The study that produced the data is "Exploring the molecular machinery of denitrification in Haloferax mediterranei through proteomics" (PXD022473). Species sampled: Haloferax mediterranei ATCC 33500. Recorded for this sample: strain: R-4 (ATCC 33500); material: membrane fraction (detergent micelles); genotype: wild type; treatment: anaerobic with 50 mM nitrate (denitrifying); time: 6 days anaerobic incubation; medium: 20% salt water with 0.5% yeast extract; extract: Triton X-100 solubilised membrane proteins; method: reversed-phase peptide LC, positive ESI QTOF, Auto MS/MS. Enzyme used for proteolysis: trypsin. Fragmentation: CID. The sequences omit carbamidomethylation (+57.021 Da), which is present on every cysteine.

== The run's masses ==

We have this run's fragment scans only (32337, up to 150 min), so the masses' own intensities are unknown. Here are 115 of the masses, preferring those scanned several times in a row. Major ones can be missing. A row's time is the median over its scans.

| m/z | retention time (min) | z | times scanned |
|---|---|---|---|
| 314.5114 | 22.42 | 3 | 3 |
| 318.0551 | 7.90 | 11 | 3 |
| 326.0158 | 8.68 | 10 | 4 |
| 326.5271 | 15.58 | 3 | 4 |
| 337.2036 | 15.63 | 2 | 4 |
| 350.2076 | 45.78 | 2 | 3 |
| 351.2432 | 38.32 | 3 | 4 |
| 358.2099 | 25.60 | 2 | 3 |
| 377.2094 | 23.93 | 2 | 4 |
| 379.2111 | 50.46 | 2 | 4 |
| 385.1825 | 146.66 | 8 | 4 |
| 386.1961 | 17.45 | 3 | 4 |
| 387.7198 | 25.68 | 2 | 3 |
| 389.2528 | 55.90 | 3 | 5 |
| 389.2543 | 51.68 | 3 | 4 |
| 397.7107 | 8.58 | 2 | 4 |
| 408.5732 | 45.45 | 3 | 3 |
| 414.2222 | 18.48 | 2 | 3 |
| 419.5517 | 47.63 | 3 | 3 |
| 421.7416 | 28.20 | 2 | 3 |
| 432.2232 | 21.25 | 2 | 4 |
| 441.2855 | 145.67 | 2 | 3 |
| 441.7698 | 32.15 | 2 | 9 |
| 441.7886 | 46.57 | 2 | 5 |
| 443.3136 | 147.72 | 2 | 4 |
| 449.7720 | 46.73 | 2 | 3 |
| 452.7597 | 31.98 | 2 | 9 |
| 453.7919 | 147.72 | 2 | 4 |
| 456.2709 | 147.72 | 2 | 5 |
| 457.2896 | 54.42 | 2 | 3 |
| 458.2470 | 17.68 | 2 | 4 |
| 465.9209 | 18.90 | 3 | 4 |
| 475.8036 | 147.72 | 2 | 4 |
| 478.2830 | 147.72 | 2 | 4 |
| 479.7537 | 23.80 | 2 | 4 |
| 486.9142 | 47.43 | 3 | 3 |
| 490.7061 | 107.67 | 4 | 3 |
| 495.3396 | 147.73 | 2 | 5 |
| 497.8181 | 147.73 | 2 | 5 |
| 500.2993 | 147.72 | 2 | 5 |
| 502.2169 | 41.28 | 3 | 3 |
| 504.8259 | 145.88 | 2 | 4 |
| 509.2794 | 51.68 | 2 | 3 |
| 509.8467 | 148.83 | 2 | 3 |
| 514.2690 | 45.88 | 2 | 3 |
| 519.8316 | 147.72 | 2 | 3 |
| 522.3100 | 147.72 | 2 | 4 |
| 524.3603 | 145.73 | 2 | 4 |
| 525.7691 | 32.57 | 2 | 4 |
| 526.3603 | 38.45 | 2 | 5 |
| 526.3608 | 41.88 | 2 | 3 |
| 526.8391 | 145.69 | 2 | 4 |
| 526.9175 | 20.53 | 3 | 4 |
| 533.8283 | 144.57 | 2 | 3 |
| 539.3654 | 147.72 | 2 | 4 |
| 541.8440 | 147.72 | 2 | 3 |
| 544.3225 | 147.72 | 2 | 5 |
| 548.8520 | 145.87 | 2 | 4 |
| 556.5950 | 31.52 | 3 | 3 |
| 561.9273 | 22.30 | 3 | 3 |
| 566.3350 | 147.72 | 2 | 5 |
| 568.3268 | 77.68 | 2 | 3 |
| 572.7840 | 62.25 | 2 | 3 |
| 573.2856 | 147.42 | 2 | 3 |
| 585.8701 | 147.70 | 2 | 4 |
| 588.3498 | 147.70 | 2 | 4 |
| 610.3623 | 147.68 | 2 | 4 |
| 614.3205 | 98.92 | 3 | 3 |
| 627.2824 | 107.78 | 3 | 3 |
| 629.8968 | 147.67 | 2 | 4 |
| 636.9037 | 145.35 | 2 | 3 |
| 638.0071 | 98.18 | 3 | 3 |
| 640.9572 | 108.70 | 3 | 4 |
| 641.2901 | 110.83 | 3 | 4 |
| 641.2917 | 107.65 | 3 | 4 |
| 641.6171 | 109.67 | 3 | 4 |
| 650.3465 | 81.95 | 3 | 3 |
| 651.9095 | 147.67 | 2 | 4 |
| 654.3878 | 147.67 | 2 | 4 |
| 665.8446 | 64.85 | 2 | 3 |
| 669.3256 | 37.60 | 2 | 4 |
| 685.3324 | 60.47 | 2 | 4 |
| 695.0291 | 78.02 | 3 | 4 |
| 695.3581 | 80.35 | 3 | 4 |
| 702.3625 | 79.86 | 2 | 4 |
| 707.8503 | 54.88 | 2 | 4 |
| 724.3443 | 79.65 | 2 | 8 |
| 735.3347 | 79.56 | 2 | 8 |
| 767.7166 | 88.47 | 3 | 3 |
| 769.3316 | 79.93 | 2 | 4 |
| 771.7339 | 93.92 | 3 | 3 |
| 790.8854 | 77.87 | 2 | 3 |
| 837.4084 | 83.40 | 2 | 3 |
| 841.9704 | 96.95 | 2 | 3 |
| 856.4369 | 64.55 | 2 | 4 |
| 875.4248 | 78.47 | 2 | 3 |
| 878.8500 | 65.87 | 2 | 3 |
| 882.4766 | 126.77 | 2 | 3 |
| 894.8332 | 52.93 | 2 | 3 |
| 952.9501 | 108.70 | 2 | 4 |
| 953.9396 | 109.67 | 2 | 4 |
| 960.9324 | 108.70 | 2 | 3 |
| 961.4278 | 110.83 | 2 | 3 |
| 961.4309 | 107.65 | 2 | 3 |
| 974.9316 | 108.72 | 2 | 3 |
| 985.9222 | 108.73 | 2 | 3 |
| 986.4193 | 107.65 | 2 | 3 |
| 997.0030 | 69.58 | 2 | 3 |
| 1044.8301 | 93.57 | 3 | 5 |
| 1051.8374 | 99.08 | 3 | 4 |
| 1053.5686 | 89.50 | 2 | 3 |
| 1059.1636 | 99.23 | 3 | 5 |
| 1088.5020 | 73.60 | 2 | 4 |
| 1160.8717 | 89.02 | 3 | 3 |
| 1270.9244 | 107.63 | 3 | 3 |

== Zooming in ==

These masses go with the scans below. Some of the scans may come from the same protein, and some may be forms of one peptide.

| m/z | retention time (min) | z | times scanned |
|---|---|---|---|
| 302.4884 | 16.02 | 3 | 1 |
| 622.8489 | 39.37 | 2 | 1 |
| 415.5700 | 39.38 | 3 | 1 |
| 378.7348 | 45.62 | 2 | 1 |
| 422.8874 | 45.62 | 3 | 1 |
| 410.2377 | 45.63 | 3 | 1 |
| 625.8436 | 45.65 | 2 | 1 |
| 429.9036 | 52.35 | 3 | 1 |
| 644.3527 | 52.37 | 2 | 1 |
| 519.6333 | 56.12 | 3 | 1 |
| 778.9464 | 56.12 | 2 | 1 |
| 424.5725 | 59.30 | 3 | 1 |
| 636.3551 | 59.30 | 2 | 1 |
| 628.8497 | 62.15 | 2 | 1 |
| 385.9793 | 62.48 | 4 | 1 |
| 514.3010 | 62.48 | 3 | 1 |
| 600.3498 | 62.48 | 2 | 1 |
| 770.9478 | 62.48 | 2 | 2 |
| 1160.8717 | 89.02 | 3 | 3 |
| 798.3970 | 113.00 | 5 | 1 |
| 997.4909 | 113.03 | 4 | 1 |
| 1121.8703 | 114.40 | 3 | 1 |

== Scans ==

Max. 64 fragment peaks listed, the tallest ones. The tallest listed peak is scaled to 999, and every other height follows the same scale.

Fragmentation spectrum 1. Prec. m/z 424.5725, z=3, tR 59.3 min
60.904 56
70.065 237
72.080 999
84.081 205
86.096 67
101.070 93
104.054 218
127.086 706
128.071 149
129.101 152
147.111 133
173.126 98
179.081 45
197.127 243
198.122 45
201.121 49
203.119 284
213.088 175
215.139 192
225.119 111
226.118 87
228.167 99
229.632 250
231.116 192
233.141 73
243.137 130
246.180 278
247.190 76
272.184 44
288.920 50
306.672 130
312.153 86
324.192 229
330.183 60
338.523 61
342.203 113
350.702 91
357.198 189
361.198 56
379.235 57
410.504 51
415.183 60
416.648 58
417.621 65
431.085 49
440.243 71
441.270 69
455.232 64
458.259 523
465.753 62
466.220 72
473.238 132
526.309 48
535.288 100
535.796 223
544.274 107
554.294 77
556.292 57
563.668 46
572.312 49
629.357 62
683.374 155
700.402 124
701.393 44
Best hit: ELVMVAK(carb)PDVK
Match confidence: fairly high
Fragment annotation: 147.111 is y1 +K | 246.180 is y2 +V | 458.259 is y4 +PD | 229.632 is y4^2 | 629.357 is y5 +K(carb) | 700.402 is y6 +A | 350.702 is y6^2 | 465.753 is y8^2 +MV | 243.137 is b2 +EL | 342.203 is b3 +V | 473.238 is b4 +M | 572.312 is b5 +V | 129.101 is y1-H2O | 440.243 is y4-H2O | 306.672 is y5-NH3^2 | 683.374 is y6-NH3 | 324.192 is b3-H2O | 455.232 is b4-H2O | 554.294 is b5-H2O | 215.139 is a2 | 203.119 is internal-VM-CO | 231.116 is internal-VM | 312.153 is internal-PDV | 330.183 is internal-VMV | 70.065 is imm. P | 72.080 is imm. V | 84.081 is imm. K-NH3 | 86.096 is imm. L/I | 104.054 is imm. M

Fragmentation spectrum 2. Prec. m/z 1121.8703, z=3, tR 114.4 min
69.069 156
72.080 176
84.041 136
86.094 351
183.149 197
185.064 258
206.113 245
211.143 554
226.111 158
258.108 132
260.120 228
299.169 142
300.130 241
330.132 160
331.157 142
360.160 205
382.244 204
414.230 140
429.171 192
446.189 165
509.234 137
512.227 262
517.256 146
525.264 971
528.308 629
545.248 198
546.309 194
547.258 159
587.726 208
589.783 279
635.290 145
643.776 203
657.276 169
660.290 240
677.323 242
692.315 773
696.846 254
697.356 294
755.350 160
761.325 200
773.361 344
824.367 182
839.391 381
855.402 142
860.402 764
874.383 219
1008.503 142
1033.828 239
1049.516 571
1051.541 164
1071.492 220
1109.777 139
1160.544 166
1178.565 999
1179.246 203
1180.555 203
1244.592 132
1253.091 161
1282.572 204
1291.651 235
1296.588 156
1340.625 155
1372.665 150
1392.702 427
Best hit: TSAADVDISPLSDVLDDEGATIEPLFGTTEER
Match confidence: fairly high
Fragment annotation: 635.290 is y5 | 692.315 is y6 +G | 839.391 is y7 +F | 1049.516 is y9 +PL | 525.264 is y9^2 | 1178.565 is y10 +E | 589.783 is y10^2 | 1291.651 is y11 +I | 1392.702 is y12 +T | 696.846 is y12^2 | 260.120 is b3 +TSA | 331.157 is b4 +A | 446.189 is b5 +D | 545.248 is b6 +V | 660.290 is b7 +D | 773.361 is b8 +I | 860.402 is b9 +S | 1160.544 is y10-H2O | 874.383 is y16-NH3^2 | 755.350 is b8-H2O | 517.256 is a6 | 183.149 is internal-PL-CO | 211.143 is internal-PL | 258.108 is internal-AAD | 72.080 is imm. V | 86.094 is imm. L/I

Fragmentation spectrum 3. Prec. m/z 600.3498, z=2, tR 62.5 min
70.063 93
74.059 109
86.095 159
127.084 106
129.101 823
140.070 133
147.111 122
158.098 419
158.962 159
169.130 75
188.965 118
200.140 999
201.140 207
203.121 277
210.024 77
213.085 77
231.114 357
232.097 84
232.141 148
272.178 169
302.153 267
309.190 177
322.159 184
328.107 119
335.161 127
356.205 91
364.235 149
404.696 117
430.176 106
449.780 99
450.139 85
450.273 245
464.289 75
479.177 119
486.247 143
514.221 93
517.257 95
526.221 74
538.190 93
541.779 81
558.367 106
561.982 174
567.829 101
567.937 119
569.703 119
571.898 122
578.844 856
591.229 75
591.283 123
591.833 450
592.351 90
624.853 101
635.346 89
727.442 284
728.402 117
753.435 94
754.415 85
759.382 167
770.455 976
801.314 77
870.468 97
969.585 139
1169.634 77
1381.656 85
Best hit: MVAKPDVK(carb)LR
Match confidence: low
Fragment annotation: 558.367 is y4 | 770.455 is y6 +PD | 449.780 is y7^2 +K | 969.585 is y8 +A | 231.114 is b2 +MV | 302.153 is b3 +A | 753.435 is y6-NH3 | 203.121 is a2 | 591.833 is precursor-NH3^2 | 70.063 is imm. P | 86.095 is imm. L/I

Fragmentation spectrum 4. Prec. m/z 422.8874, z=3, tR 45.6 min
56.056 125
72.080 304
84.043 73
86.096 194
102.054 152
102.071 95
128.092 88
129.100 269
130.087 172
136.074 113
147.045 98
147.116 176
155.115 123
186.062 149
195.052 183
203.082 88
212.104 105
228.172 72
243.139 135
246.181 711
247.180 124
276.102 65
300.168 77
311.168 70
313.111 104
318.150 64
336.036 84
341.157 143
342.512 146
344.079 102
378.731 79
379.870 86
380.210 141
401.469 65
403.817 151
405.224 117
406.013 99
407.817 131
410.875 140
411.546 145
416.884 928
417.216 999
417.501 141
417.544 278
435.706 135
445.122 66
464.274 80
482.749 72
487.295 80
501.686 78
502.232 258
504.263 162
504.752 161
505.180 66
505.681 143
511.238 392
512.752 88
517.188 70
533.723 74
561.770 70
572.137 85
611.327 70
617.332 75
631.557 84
Best hit: unidentified

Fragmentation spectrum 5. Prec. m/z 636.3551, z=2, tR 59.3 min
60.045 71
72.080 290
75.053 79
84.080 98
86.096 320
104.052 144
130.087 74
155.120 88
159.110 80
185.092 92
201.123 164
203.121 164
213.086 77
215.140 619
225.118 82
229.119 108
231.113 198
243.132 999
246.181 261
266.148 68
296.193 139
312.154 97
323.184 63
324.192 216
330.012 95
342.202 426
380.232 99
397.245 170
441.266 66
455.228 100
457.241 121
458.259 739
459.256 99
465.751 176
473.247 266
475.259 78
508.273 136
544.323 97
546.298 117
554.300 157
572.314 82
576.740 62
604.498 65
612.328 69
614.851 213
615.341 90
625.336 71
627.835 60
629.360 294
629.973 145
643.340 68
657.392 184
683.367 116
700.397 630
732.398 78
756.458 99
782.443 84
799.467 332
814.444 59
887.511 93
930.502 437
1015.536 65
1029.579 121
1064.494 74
The same neutral mass as scan 1, at another charge and at about the same time. Recurring here: that scan's b3, b4, b5, y2, y4, y5, y6 and y8^2.
Best hit: ELVMVAK(carb)PDVK
Match confidence: fairly high
Fragment annotation: 246.181 is y2 +VK | 458.259 is y4 +PD | 629.360 is y5 +K(carb) | 700.397 is y6 +A | 799.467 is y7 +V | 930.502 is y8 +M | 465.751 is y8^2 | 1029.579 is y9 +V | 243.132 is b2 +EL | 342.202 is b3 +V | 473.247 is b4 +M | 572.314 is b5 +V | 643.340 is b6 +A | 814.444 is b7 +K(carb) | 130.087 is y1-NH3 | 612.328 is y5-NH3 | 683.367 is y6-NH3 | 782.443 is y7-NH3 | 457.241 is y8-NH3^2 | 324.192 is b3-H2O | 455.228 is b4-H2O | 554.300 is b5-H2O | 625.336 is b6-H2O | 215.140 is a2 | 627.835 is precursor-NH3^2 | 185.092 is internal-PD-CO | 213.086 is internal-PD | 312.154 is internal-PDV | 72.080 is imm. V | 84.080 is imm. K-NH3 | 86.096 is imm. L/I | 104.052 is imm. M

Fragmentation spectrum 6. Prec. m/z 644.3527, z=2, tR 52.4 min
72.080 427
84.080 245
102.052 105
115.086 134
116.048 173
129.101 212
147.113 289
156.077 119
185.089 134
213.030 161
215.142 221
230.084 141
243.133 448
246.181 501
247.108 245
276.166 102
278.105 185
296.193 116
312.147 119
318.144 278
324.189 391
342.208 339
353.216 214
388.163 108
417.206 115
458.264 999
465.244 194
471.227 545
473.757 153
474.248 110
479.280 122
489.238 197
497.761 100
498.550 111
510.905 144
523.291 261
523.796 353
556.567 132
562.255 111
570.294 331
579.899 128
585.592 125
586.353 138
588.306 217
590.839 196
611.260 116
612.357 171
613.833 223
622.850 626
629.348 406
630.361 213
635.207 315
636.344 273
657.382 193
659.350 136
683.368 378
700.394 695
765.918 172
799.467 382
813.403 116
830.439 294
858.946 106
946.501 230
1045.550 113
Compared with scan 1, the neutral mass is about 16.00 Da heavier. Shared peaks include scan 1's b2, b3, y1, y2, y4 and y6. Moved by the same mass, divided by the ion's charge: scan 1's b4 to 489.238, b5 to 588.306, y8^2 to 473.757.
Best hit: ELVM(ox)VAK(carb)PDVK
Match confidence: medium
Fragment annotation: 147.113 is y1 +K | 246.181 is y2 +V | 458.264 is y4 +PD | 700.394 is y6 +AK(carb) | 799.467 is y7 +V | 946.501 is y8 +M(ox) | 473.757 is y8^2 | 523.291 is y9^2 +V | 243.133 is b2 +EL | 342.208 is b3 +V | 489.238 is b4 +M(ox) | 588.306 is b5 +V | 659.350 is b6 +A | 830.439 is b7 +K(carb) | 129.101 is y1-H2O | 683.368 is y6-NH3 | 465.244 is y8-NH3^2 | 324.189 is b3-H2O | 471.227 is b4-H2O | 570.294 is b5-H2O | 813.403 is b7-NH3 | 215.142 is a2 | 612.357 is precursor-CH4SO^2 | 72.080 is imm. V | 84.080 is imm. K-NH3

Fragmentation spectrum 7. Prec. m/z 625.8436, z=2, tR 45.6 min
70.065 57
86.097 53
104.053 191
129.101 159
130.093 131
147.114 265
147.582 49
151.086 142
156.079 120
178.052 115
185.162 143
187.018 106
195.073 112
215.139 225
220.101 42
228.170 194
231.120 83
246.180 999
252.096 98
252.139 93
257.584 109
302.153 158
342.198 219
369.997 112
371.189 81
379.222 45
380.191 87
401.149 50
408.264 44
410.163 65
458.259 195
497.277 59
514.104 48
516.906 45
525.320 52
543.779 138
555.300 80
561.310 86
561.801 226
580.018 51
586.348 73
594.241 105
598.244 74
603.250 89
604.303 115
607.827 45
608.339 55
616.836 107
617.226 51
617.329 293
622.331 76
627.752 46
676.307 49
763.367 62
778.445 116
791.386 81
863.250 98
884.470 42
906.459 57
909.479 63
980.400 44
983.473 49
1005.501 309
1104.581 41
Relative to scan 5, this peptide measures about 21.02 Da lighter. The peaks in common include scan 5's b3 and y2. Shifted by that mass: scan 5's y5 to 608.339, y7 to 778.445, y8 to 909.479.
Best hit: ELVMVAKPDVK with a sodium ion in place of a proton (+21.982 Da) (unlocalised)
Match confidence: fairly high
Fragment annotation: 147.114 is y1 +K | 246.180 is y2 +V | 608.339 is y5 +KPD(na) | 778.445 is y7 +VA | 909.479 is y8 +M | 342.198 is b3 +ELV | 1005.501 is b9 | 1104.581 is b10 +V | 129.101 is y1-H2O | 228.170 is y2-H2O | 543.779 is b10-H2O^2 | 215.139 is a2 | 616.836 is precursor-H2O^2 | 617.329 is precursor-NH3^2 | 302.153 is internal-MVA | 70.065 is imm. P | 86.097 is imm. L/I | 104.053 is imm. M

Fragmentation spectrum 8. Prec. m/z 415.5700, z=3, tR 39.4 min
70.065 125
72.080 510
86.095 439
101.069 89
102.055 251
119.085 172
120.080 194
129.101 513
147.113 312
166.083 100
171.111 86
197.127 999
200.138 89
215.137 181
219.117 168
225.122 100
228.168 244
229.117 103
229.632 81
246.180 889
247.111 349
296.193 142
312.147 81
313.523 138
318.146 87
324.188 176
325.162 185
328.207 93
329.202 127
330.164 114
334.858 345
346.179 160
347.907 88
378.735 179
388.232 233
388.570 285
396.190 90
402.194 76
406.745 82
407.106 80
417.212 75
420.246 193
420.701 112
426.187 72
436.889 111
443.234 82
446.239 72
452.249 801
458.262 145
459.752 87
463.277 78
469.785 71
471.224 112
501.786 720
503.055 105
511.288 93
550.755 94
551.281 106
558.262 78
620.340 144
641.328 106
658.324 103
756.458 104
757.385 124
Relative to scan 5, this peptide measures about 27.01 Da lighter. Shared peaks include scan 5's y2 and y4. Moved by the same mass, divided by the ion's charge: that scan's y8^2 to 452.249.
Best hit: ELVM(ox)VAKPDVK
Match confidence: high
Fragment annotation: 147.113 is y1 +K | 246.180 is y2 +V | 458.262 is y4 +PD | 229.632 is y4^2 | 329.202 is y6^2 +AK | 756.458 is y7 +V | 378.735 is y7^2 | 452.249 is y8^2 +M(ox) | 501.786 is y9^2 +V | 334.858 is y9^3 | 129.101 is y1-H2O | 228.168 is y2-H2O | 469.785 is y9-CH4SO^2 | 225.122 is b2-H2O | 324.188 is b3-H2O | 471.224 is b4-H2O | 641.328 is b6-H2O | 102.055 is a1 | 215.137 is a2 | 171.111 is internal-VA | 200.138 is internal-AK | 219.117 is internal-VM(ox)-CO | 247.111 is internal-VM(ox) | 318.146 is internal-M(ox)VA | 346.179 is internal-VM(ox)V | 446.239 is internal-M(ox)VAK | 70.065 is imm. P | 72.080 is imm. V | 86.095 is imm. L/I

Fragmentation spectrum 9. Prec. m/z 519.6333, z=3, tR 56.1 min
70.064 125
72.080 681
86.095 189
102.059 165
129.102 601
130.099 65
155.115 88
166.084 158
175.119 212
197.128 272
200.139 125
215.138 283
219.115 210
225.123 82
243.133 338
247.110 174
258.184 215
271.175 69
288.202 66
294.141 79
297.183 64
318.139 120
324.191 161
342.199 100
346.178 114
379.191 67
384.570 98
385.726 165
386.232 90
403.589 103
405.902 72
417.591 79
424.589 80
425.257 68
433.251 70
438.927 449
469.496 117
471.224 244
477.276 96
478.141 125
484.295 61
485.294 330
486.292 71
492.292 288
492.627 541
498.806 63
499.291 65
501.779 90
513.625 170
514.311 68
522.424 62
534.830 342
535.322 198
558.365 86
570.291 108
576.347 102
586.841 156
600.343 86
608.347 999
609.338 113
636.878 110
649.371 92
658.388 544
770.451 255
Relative to scan 1, the neutral mass is about 285.18 Da heavier. The peaks in common include scan 1's b2 and b3. Shifted by that mass, divided by the ion's charge: that scan's y8^2 to 608.347 (y10^2 here).
Best hit: ELVM(ox)VAKPDVK(carb)LR
Match confidence: fairly high
Fragment annotation: 175.119 is y1 +R | 288.202 is y2 +L | 558.365 is y4 +VK(carb) | 770.451 is y6 +PD | 385.726 is y6^2 | 485.294 is y8^2 +AK | 534.830 is y9^2 +V | 608.347 is y10^2 +M(ox) | 405.902 is y10^3 | 243.133 is b2 +EL | 342.199 is b3 +V | 271.175 is y2-NH3 | 576.347 is y10-CH4SO^2 | 649.371 is y11-NH3^2 | 225.123 is b2-H2O | 324.191 is b3-H2O | 471.224 is b4-H2O | 570.291 is b5-H2O | 215.138 is a2 | 513.625 is precursor-H2O^3 | 200.139 is internal-AK | 219.115 is internal-VM(ox)-CO | 247.110 is internal-VM(ox) | 346.178 is internal-VM(ox)V | 70.064 is imm. P | 72.080 is imm. V | 86.095 is imm. L/I

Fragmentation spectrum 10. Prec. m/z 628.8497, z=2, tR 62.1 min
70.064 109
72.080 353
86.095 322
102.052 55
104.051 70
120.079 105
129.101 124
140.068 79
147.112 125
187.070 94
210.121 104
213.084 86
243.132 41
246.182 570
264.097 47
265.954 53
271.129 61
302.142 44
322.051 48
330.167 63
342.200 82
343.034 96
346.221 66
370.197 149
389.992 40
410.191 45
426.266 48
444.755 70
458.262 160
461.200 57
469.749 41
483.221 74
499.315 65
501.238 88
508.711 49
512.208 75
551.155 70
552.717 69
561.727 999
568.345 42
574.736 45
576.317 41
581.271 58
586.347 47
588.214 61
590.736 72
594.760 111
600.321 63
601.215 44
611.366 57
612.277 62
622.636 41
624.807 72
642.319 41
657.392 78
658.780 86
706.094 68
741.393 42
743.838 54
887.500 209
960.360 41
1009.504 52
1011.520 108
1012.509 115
Relative to scan 7, the neutral mass is about 6.01 Da heavier. The peaks in common include scan 7's y1 and y2. Shifted by that mass: that scan's b9 to 1011.520.
Best hit: (fo)-ELVMVAKPDVK
Match confidence: fairly high
Fragment annotation: 147.112 is y1 +K | 246.182 is y2 +V | 458.262 is y4 +PD | 586.347 is y5 +K | 657.392 is y6 +A | 887.500 is y8 +MV | 271.129 is b2 +(fo)-EL | 370.197 is b3 +V | 501.238 is b4 +M | 1011.520 is b9 | 129.101 is y1-H2O | 568.345 is y5-H2O | 483.221 is b4-H2O | 243.132 is a2 | 342.200 is a3 | 213.084 is internal-PD | 70.064 is imm. P | 72.080 is imm. V | 86.095 is imm. L/I | 104.051 is imm. M

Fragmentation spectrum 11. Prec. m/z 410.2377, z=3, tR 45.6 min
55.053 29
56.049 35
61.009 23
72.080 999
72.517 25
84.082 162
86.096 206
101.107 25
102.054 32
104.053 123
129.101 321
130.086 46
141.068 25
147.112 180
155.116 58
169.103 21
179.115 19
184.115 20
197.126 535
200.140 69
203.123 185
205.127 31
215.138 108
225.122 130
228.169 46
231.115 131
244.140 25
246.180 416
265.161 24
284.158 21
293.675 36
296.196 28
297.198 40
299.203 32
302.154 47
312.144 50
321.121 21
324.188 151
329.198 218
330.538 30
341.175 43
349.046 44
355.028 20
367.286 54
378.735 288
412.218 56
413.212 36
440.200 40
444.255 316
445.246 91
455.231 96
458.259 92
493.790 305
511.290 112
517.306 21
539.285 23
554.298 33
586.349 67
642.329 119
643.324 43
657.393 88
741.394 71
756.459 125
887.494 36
Relative to scan 8, the neutral mass is about 16.00 Da lighter. Shared peaks include that scan's y1, y2, y4, y6^2, y7 and y7^2. Shifted by that mass, divided by the ion's charge: scan 8's y8^2 to 444.255, y9^2 to 493.790.
Best hit: ELVMVAKPDVK
Match confidence: high
Fragment annotation: 147.112 is y1 +K | 246.180 is y2 +V | 458.259 is y4 +PD | 586.349 is y5 +K | 657.393 is y6 +A | 329.198 is y6^2 | 756.459 is y7 +V | 378.735 is y7^2 | 887.494 is y8 +M | 444.255 is y8^2 | 493.790 is y9^2 +V | 129.101 is y1-H2O | 130.086 is y1-NH3 | 228.169 is y2-H2O | 225.122 is b2-H2O | 324.188 is b3-H2O | 455.231 is b4-H2O | 554.298 is b5-H2O | 102.054 is a1 | 215.138 is a2 | 200.140 is internal-AK | 203.123 is internal-VM-CO | 231.115 is internal-VM | 302.154 is internal-MVA | 412.218 is internal-AKPD | 72.080 is imm. V | 84.082 is imm. K-NH3 | 86.096 is imm. L/I | 101.107 is imm. K | 104.053 is imm. M

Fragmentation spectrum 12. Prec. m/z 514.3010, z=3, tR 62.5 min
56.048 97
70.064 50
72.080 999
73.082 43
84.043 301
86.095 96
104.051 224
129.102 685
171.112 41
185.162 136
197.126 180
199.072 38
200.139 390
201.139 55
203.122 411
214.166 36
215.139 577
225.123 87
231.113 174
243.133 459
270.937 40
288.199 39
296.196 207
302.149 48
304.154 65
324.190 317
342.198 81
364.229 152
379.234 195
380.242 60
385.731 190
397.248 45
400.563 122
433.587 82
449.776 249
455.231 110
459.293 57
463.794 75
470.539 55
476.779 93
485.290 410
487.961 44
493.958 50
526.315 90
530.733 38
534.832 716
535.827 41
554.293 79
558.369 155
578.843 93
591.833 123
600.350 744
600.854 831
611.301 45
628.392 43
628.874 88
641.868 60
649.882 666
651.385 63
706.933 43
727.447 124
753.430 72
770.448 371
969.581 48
Relative to scan 9, this peptide measures about 16.00 Da lighter. Shared peaks include that scan's b2, b3, y2, y4, y6, y6^2, y8^2 and y9^2. Shifted by that mass, divided by the ion's charge: scan 9's y10^2 to 600.350.
Best hit: ELVMVAKPDVK(carb)LR
Match confidence: medium
Fragment annotation: 288.199 is y2 +LR | 558.369 is y4 +VK(carb) | 770.448 is y6 +PD | 385.731 is y6^2 | 449.776 is y7^2 +K | 969.581 is y8 +A | 485.290 is y8^2 | 534.832 is y9^2 +V | 600.350 is y10^2 +M | 649.882 is y11^2 +V | 433.587 is y11^3 | 243.133 is b2 +EL | 342.198 is b3 +V | 476.779 is y8-NH3^2 | 526.315 is y9-NH3^2 | 591.833 is y10-NH3^2 | 225.123 is b2-H2O | 324.190 is b3-H2O | 455.231 is b4-H2O | 554.293 is b5-H2O | 753.430 is b7-H2O | 215.139 is a2 | 171.112 is internal-VA | 200.139 is internal-AK | 70.064 is imm. P | 72.080 is imm. V | 84.043 is imm. E-H2O | 86.095 is imm. L/I | 104.051 is imm. M | 600.854 is y10^2 isotope

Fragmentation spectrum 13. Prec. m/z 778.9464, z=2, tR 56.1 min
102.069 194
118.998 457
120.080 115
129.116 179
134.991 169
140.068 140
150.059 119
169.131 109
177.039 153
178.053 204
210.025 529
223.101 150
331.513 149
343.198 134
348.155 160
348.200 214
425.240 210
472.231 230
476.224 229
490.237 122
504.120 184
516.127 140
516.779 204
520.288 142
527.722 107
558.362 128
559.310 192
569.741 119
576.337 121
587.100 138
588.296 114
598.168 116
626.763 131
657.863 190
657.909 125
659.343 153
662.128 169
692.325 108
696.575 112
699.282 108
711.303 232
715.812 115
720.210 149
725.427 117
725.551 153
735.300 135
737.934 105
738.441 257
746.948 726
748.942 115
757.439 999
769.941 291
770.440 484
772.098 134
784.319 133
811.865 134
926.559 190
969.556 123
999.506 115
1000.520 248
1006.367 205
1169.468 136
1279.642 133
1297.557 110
Best hit: no reliable match

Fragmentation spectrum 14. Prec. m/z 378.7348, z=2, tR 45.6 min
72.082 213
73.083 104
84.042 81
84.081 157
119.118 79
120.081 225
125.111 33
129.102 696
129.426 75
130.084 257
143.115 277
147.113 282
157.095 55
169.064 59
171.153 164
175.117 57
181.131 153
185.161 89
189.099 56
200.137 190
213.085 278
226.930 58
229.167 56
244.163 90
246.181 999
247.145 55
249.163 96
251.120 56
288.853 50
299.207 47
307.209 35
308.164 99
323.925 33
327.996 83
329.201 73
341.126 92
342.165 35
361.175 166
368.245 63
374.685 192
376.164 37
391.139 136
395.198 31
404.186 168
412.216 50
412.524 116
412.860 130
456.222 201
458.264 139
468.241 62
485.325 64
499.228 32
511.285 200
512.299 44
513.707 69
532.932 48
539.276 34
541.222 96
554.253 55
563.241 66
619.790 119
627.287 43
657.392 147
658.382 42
Compared with scan 11, the neutral mass is about 472.24 Da lighter. Recurring here: that scan's y1, y2, y4, y6 and y6^2.
Best hit: VAKPDVK
Match confidence: medium
Fragment annotation: 147.113 is y1 +K | 246.181 is y2 +V | 458.264 is y4 +PD | 657.392 is y6 +AK | 329.201 is y6^2 | 299.207 is b3 +VAK | 511.285 is b5 +PD | 129.102 is y1-H2O | 130.084 is y1-NH3 | 247.145 is b5-H2O^2 | 412.216 is internal-AKPD | 72.082 is imm. V | 84.081 is imm. K-NH3

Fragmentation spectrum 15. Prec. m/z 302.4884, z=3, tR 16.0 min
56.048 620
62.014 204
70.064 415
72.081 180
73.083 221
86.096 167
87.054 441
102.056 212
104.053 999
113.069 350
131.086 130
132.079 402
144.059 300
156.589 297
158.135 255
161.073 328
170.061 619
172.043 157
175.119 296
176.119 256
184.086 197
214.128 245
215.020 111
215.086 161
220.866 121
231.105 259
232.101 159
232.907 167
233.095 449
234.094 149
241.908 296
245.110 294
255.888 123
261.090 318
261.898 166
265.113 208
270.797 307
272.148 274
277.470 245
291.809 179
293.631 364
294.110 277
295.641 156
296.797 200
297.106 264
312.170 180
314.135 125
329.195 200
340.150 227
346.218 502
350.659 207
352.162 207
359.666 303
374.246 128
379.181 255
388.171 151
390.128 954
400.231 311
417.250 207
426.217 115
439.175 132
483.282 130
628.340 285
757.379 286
Best hit: MEEVAK(carb)R
Match confidence: fairly high
Fragment annotation: 175.119 is y1 +R | 346.218 is y2 +K(carb) | 417.250 is y3 +A | 261.090 is b2 +ME | 390.128 is b3 +E | 329.195 is y2-NH3 | 400.231 is y3-NH3 | 628.340 is y5-NH3 | 757.379 is y6-NH3 | 233.095 is a2 | 72.081 is imm. V | 102.056 is imm. E | 104.053 is imm. M

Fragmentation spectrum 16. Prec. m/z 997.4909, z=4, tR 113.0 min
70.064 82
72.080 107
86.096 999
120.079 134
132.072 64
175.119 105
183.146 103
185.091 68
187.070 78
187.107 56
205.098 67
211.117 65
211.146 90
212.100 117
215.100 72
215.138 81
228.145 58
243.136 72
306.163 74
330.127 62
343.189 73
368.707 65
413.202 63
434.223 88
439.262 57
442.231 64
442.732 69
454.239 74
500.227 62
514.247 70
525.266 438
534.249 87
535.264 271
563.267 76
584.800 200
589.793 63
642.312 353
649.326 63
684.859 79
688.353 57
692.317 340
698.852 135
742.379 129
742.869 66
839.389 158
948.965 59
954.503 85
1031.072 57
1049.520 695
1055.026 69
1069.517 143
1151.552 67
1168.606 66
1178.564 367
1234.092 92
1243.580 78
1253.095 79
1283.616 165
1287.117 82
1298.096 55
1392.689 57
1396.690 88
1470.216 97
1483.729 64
Compared with scan 2, the neutral mass is about 623.35 Da heavier. Shared peaks include scan 2's y6, y7, y9, y9^2, y10, y10^2 and y12. Shifted by that mass: that scan's b4 to 954.503 (b10 here), b5 to 1069.517 (b11 here), b6 to 1168.606 (b12 here), b7 to 1283.616 (b13 here), b8 to 1396.690 (b14 here).
Best hit: ARPEGLTSAADVDISPLSDVLDDEGATIEPLFGTTEER
Match confidence: fairly high
Fragment annotation: 175.119 is y1 +R | 534.249 is y4 +TEE | 692.317 is y6 +GT | 839.389 is y7 +F | 1049.520 is y9 +PL | 525.266 is y9^2 | 1178.564 is y10 +E | 589.793 is y10^2 | 1392.689 is y12 +TI | 228.145 is b2 +AR | 454.239 is b4 +PE | 442.231 is b9^2 | 954.503 is b10 +A | 1069.517 is b11 +D | 535.264 is b11^2 | 1168.606 is b12 +V | 584.800 is b12^2 | 1283.616 is b13 +D | 642.312 is b13^2 | 1396.690 is b14 +I | 698.852 is b14^2 | 1483.729 is b15 +S | 742.379 is b15^2 | 1234.092 is b24^2 | 1243.580 is y23-H2O^2 | 1287.117 is y24-H2O^2 | 211.117 is b2-NH3 | 1151.552 is b12-NH3 | 185.091 is internal-SP | 187.070 is internal-EG | 187.107 is internal-DV-CO | 205.098 is internal-FG | 215.100 is internal-DV | 215.138 is internal-LT | 330.127 is internal-DVD | 413.202 is internal-DISP | 70.064 is imm. P | 72.080 is imm. V | 86.096 is imm. L/I | 120.079 is imm. F | 442.732 is b9^2 isotope

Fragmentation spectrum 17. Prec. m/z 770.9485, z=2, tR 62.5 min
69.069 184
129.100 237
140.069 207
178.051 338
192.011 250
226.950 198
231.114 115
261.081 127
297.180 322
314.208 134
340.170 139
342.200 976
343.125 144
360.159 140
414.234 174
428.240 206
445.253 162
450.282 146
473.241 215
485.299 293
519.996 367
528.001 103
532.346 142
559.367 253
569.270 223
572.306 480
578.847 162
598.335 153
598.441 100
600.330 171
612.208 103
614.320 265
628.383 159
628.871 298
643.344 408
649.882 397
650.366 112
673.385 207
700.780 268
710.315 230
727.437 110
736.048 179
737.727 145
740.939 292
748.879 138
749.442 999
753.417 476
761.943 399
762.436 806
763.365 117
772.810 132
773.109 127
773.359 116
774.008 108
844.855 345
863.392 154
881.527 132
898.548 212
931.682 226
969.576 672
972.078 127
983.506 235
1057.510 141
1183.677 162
Compared with scan 1, this peptide measures about 269.19 Da heavier. The peaks in common include that scan's b3, b4 and b5. Shifted by that mass, divided by the ion's charge: scan 1's y5 to 898.548 (y7 here), y6 to 969.576 (y8 here), y6^2 to 485.299 (y8^2 here).
Best hit: ELVMVAKPDVK(carb)LR
Match confidence: low
Other possibilities: ELVMVAK(carb)PDVKLR (very low)
Fragment annotation (first sequence): 673.385 is y5 | 898.548 is y7 +KP | 969.576 is y8 +A | 485.299 is y8^2 | 649.882 is y11^2 +VMV | 342.200 is b3 +ELV | 473.241 is b4 +M | 572.306 is b5 +V | 643.344 is b6 +A | 983.506 is b9 +KPD | 753.417 is y6-NH3 | 881.527 is y7-NH3 | 314.208 is a3 | 761.943 is precursor-H2O^2 | 762.436 is precursor-NH3^2

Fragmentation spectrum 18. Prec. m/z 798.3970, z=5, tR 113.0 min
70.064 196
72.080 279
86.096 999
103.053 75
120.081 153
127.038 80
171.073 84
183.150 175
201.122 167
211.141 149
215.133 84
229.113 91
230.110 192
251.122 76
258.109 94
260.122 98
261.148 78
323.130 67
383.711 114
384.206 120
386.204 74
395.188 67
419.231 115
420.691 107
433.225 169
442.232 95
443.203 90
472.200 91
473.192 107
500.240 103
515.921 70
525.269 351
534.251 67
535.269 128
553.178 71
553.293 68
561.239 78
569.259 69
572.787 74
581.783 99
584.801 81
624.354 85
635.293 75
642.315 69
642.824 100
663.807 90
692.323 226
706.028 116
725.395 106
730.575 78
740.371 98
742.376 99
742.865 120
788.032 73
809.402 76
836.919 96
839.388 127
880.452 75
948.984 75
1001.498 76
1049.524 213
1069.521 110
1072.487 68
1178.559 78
Best hit: ARPEGLTSAADVDISPLSDVLDDEGATIEPLFGTTEER as its M+1 isotope
Match confidence: fairly high
Fragment annotation: 534.251 is y4 | 635.293 is y5 +T | 692.323 is y6 +G | 839.388 is y7 +F | 1049.524 is y9 +PL | 525.269 is y9^2 | 1178.559 is y10 +E | 624.354 is b6 | 725.395 is b7 +T | 442.232 is b9^2 +SA | 1069.521 is b11 +AD | 535.269 is b11^2 | 584.801 is b12^2 +V | 642.315 is b13^2 +D | 742.376 is b15^2 +IS | 433.225 is b9-H2O^2 | 201.122 is internal-IS | 258.109 is internal-AAD | 260.122 is internal-TSA | 419.231 is internal-LFGT | 70.064 is imm. P | 72.080 is imm. V | 86.096 is imm. L/I | 120.081 is imm. F

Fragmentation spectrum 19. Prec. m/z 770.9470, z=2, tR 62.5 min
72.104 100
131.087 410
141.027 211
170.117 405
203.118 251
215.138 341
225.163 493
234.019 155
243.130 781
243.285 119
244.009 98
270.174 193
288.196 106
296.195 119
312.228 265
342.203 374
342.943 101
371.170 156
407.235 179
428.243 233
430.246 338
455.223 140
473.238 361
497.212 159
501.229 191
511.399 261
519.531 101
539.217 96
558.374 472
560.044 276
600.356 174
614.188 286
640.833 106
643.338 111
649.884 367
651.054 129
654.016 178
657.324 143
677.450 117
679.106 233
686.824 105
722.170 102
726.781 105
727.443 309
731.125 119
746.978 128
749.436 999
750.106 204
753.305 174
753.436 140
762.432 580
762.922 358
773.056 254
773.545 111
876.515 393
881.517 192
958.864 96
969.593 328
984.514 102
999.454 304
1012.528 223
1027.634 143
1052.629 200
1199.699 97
Relative to scan 9, this peptide measures about 16.00 Da lighter. Shared peaks include scan 9's b2, b3 and y4. Moved by the same mass, divided by the ion's charge: scan 9's y10^2 to 600.356.
Best hit: ELVMVAKPDVK(carb)LR
Match confidence: medium
Fragment annotation: 558.374 is y4 | 969.593 is y8 | 1199.699 is y10 +MV | 600.356 is y10^2 | 649.884 is y11^2 +V | 243.130 is b2 +EL | 342.203 is b3 +V | 473.238 is b4 +M | 643.338 is b6 +VA | 881.517 is y7-NH3 | 753.436 is b7-H2O | 215.138 is a2 | 762.432 is precursor-NH3^2 | 430.246 is internal-MVAK

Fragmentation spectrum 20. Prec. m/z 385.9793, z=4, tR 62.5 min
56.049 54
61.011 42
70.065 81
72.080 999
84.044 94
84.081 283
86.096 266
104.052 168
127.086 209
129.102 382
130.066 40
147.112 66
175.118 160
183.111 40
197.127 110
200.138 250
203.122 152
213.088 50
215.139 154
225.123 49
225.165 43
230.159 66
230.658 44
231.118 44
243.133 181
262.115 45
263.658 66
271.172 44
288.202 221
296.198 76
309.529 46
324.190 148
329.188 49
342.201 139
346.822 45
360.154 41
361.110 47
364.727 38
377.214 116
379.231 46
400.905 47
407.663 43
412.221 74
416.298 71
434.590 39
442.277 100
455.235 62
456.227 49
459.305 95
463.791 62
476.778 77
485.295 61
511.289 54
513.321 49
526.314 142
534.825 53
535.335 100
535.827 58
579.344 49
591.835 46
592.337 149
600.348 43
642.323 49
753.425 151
Against scan 9, the neutral mass is about 15.99 Da lighter. Shared peaks include that scan's b2, b3, y1, y2, y8^2 and y9^2. Moved by the same mass, divided by the ion's charge: scan 9's y10^2 to 600.348.
Best hit: ELVMVAKPDVK(carb)LR
Match confidence: fairly high
Fragment annotation: 175.118 is y1 +R | 288.202 is y2 +L | 459.305 is y3 +K(carb) | 230.159 is y3^2 | 485.295 is y8^2 | 534.825 is y9^2 +V | 600.348 is y10^2 +M | 243.133 is b2 +EL | 342.201 is b3 +V | 271.172 is y2-NH3 | 442.277 is y3-NH3 | 476.778 is y8-NH3^2 | 526.314 is y9-NH3^2 | 591.835 is y10-NH3^2 | 225.123 is b2-H2O | 324.190 is b3-H2O | 455.235 is b4-H2O | 753.425 is b7-H2O | 377.214 is b7-H2O^2 | 215.139 is a2 | 200.138 is internal-AK | 213.088 is internal-PD | 412.221 is internal-AKPD | 70.065 is imm. P | 72.080 is imm. V | 84.044 is imm. E-H2O | 84.081 is imm. K-NH3 | 86.096 is imm. L/I | 104.052 is imm. M

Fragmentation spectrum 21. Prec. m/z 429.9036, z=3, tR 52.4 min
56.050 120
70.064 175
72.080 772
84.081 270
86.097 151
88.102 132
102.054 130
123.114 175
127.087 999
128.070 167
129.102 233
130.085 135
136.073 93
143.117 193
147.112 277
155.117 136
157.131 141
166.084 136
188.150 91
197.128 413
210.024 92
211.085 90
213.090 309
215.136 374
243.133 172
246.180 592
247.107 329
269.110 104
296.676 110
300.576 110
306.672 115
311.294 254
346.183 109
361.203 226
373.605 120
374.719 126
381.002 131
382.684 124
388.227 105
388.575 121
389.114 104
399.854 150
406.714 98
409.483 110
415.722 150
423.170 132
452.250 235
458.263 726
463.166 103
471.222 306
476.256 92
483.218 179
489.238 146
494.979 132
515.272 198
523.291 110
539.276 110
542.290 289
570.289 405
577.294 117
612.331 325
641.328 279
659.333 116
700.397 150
Compared with scan 1, this peptide measures about 15.99 Da heavier. The peaks in common include that scan's b2, y1, y2, y4 and y6. Shifted by that mass: scan 1's b4 to 489.238.
Best hit: ELVM(ox)VAK(carb)PDVK
Match confidence: fairly high
Fragment annotation: 147.112 is y1 +K | 246.180 is y2 +V | 361.203 is y3 +D | 458.263 is y4 +P | 700.397 is y6 +AK(carb) | 523.291 is y9^2 +VM(ox)V | 243.133 is b2 +EL | 489.238 is b4 +VM(ox) | 659.333 is b6 +VA | 415.722 is b7^2 +K(carb) | 129.102 is y1-H2O | 130.085 is y1-NH3 | 612.331 is y5-NH3 | 306.672 is y5-NH3^2 | 471.222 is b4-H2O | 570.289 is b5-H2O | 641.328 is b6-H2O | 406.714 is b7-H2O^2 | 102.054 is a1 | 215.136 is a2 | 247.107 is internal-VM(ox) | 70.064 is imm. P | 72.080 is imm. V | 84.081 is imm. K-NH3 | 86.097 is imm. L/I

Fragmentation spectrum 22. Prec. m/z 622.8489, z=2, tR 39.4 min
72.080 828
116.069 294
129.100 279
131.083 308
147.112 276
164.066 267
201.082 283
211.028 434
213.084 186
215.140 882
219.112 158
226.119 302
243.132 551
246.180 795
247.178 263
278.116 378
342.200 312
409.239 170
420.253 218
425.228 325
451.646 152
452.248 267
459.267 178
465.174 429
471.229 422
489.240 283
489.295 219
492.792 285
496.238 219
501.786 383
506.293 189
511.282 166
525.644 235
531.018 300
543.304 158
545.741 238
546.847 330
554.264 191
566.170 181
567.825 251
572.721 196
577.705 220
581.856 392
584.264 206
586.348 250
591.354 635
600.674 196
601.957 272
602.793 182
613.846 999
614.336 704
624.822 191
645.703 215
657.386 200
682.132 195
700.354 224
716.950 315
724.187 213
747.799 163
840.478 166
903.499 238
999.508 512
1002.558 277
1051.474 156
Same neutral mass as scan 8, at another charge and at about the same time. Shared peaks include scan 8's y1, y2, y8^2 and y9^2.
Best hit: ELVM(ox)VAKPDVK
Match confidence: high
Fragment annotation: 147.112 is y1 +K | 246.180 is y2 +V | 586.348 is y5 +KPD | 657.386 is y6 +A | 903.499 is y8 +M(ox)V | 452.248 is y8^2 | 1002.558 is y9 +V | 501.786 is y9^2 | 243.132 is b2 +EL | 342.200 is b3 +V | 489.240 is b4 +M(ox) | 999.508 is b9 | 129.100 is y1-H2O | 420.253 is y8-CH4SO^2 | 471.229 is b4-H2O | 215.140 is a2 | 613.846 is precursor-H2O^2 | 614.336 is precursor-NH3^2 | 213.084 is internal-PD | 72.080 is imm. V

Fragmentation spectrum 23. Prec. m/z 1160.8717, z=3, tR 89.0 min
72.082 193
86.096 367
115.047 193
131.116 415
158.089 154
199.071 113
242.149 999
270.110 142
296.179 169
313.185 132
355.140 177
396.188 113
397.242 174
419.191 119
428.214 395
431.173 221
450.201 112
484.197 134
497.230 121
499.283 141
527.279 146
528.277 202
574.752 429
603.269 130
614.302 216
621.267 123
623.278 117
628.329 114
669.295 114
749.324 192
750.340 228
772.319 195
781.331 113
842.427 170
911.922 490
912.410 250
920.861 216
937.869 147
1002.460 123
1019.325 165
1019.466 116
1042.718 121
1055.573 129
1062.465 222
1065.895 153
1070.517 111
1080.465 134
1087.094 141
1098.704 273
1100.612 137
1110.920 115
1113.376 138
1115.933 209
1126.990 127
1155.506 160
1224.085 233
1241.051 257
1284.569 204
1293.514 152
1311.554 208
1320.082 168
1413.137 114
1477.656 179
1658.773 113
Best hit: LQADVESVASESDLDVPDLSVYYNVHTDEDR
Match confidence: fairly high
Fragment annotation: 419.191 is y3 +EDR | 772.319 is y6 +HTD | 574.752 is y9^2 +YNV | 1311.554 is y10 +Y | 749.324 is y12^2 +SV | 911.922 is y15^2 +PDL | 1241.051 is y21^2 | 1284.569 is y22^2 +S | 1320.082 is y23^2 +A | 1413.137 is y25^2 +SV | 1477.656 is y26^2 +E | 242.149 is b2 +LQ | 313.185 is b3 +A | 428.214 is b4 +D | 527.279 is b5 +V | 842.427 is b8 +ESV | 1658.773 is b16 | 499.283 is a5 | 431.173 is internal-DVES | 72.082 is imm. V | 86.096 is imm. L/I

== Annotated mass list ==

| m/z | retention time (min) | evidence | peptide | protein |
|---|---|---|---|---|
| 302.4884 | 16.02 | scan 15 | MEEVAK(carb)R | Serine protease (I3RAE3) |
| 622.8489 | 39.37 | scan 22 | ELVM(ox)VAKPDVK | Serine protease (I3RAE3) |
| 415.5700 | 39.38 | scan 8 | ELVM(ox)VAKPDVK | Serine protease (I3RAE3) |
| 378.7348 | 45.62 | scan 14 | VAKPDVK (uncertain) | Serine protease (I3RAE3), if the peptide is right |
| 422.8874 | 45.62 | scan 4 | unassigned | - |
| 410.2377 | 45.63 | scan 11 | ELVMVAKPDVK | Serine protease (I3RAE3) |
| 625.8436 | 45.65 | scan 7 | ELVMVAKPDVK, carrying a sodium ion in place of a proton (+21.982 Da) at an undetermined site | Serine protease (I3RAE3) |
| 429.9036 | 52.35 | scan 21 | ELVM(ox)VAK(carb)PDVK | Serine protease (I3RAE3) |
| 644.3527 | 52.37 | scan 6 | ELVM(ox)VAK(carb)PDVK (uncertain) | Serine protease (I3RAE3), if the peptide is right |
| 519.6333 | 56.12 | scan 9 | ELVM(ox)VAKPDVK(carb)LR | Serine protease (I3RAE3) |
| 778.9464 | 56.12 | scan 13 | unassigned | - |
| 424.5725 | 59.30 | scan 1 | ELVMVAK(carb)PDVK | Serine protease (I3RAE3) |
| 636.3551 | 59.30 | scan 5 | ELVMVAK(carb)PDVK | Serine protease (I3RAE3) |
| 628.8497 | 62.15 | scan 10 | (fo)-ELVMVAKPDVK | Serine protease (I3RAE3) |
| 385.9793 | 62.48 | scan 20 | ELVMVAKPDVK(carb)LR | Serine protease (I3RAE3) |
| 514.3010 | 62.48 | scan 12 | ELVMVAKPDVK(carb)LR (uncertain) | Serine protease (I3RAE3), if the peptide is right |
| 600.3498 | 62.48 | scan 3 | MVAKPDVK(carb)LR (only a guess) | Serine protease (I3RAE3), if the peptide is right |
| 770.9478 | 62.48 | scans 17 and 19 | ELVMVAKPDVK(carb)LR (uncertain) | Serine protease (I3RAE3), if the peptide is right |
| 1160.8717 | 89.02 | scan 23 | LQADVESVASESDLDVPDLSVYYNVHTDEDR | Serine protease (I3RAE3) |
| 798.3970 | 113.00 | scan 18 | ARPEGLTSAADVDISPLSDVLDDEGATIEPLFGTTEER as its M+1 isotope | Serine protease (I3RAE3) |
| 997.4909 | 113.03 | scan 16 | ARPEGLTSAADVDISPLSDVLDDEGATIEPLFGTTEER | Serine protease (I3RAE3) |
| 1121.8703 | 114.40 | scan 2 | TSAADVDISPLSDVLDDEGATIEPLFGTTEER | Serine protease (I3RAE3) |

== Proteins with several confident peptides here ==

- Scans 1, 2, 5, 7, 8, 9, 10, 11, 15, 16, 17, 18, 20, 21, 22 and 23: 6 peptides of Serine protease (HFX_6076, I3RAE3). These scans cover residues 16-104 of its 576 residues. Scans 3, 6, 12, 14 and 19 may belong here too.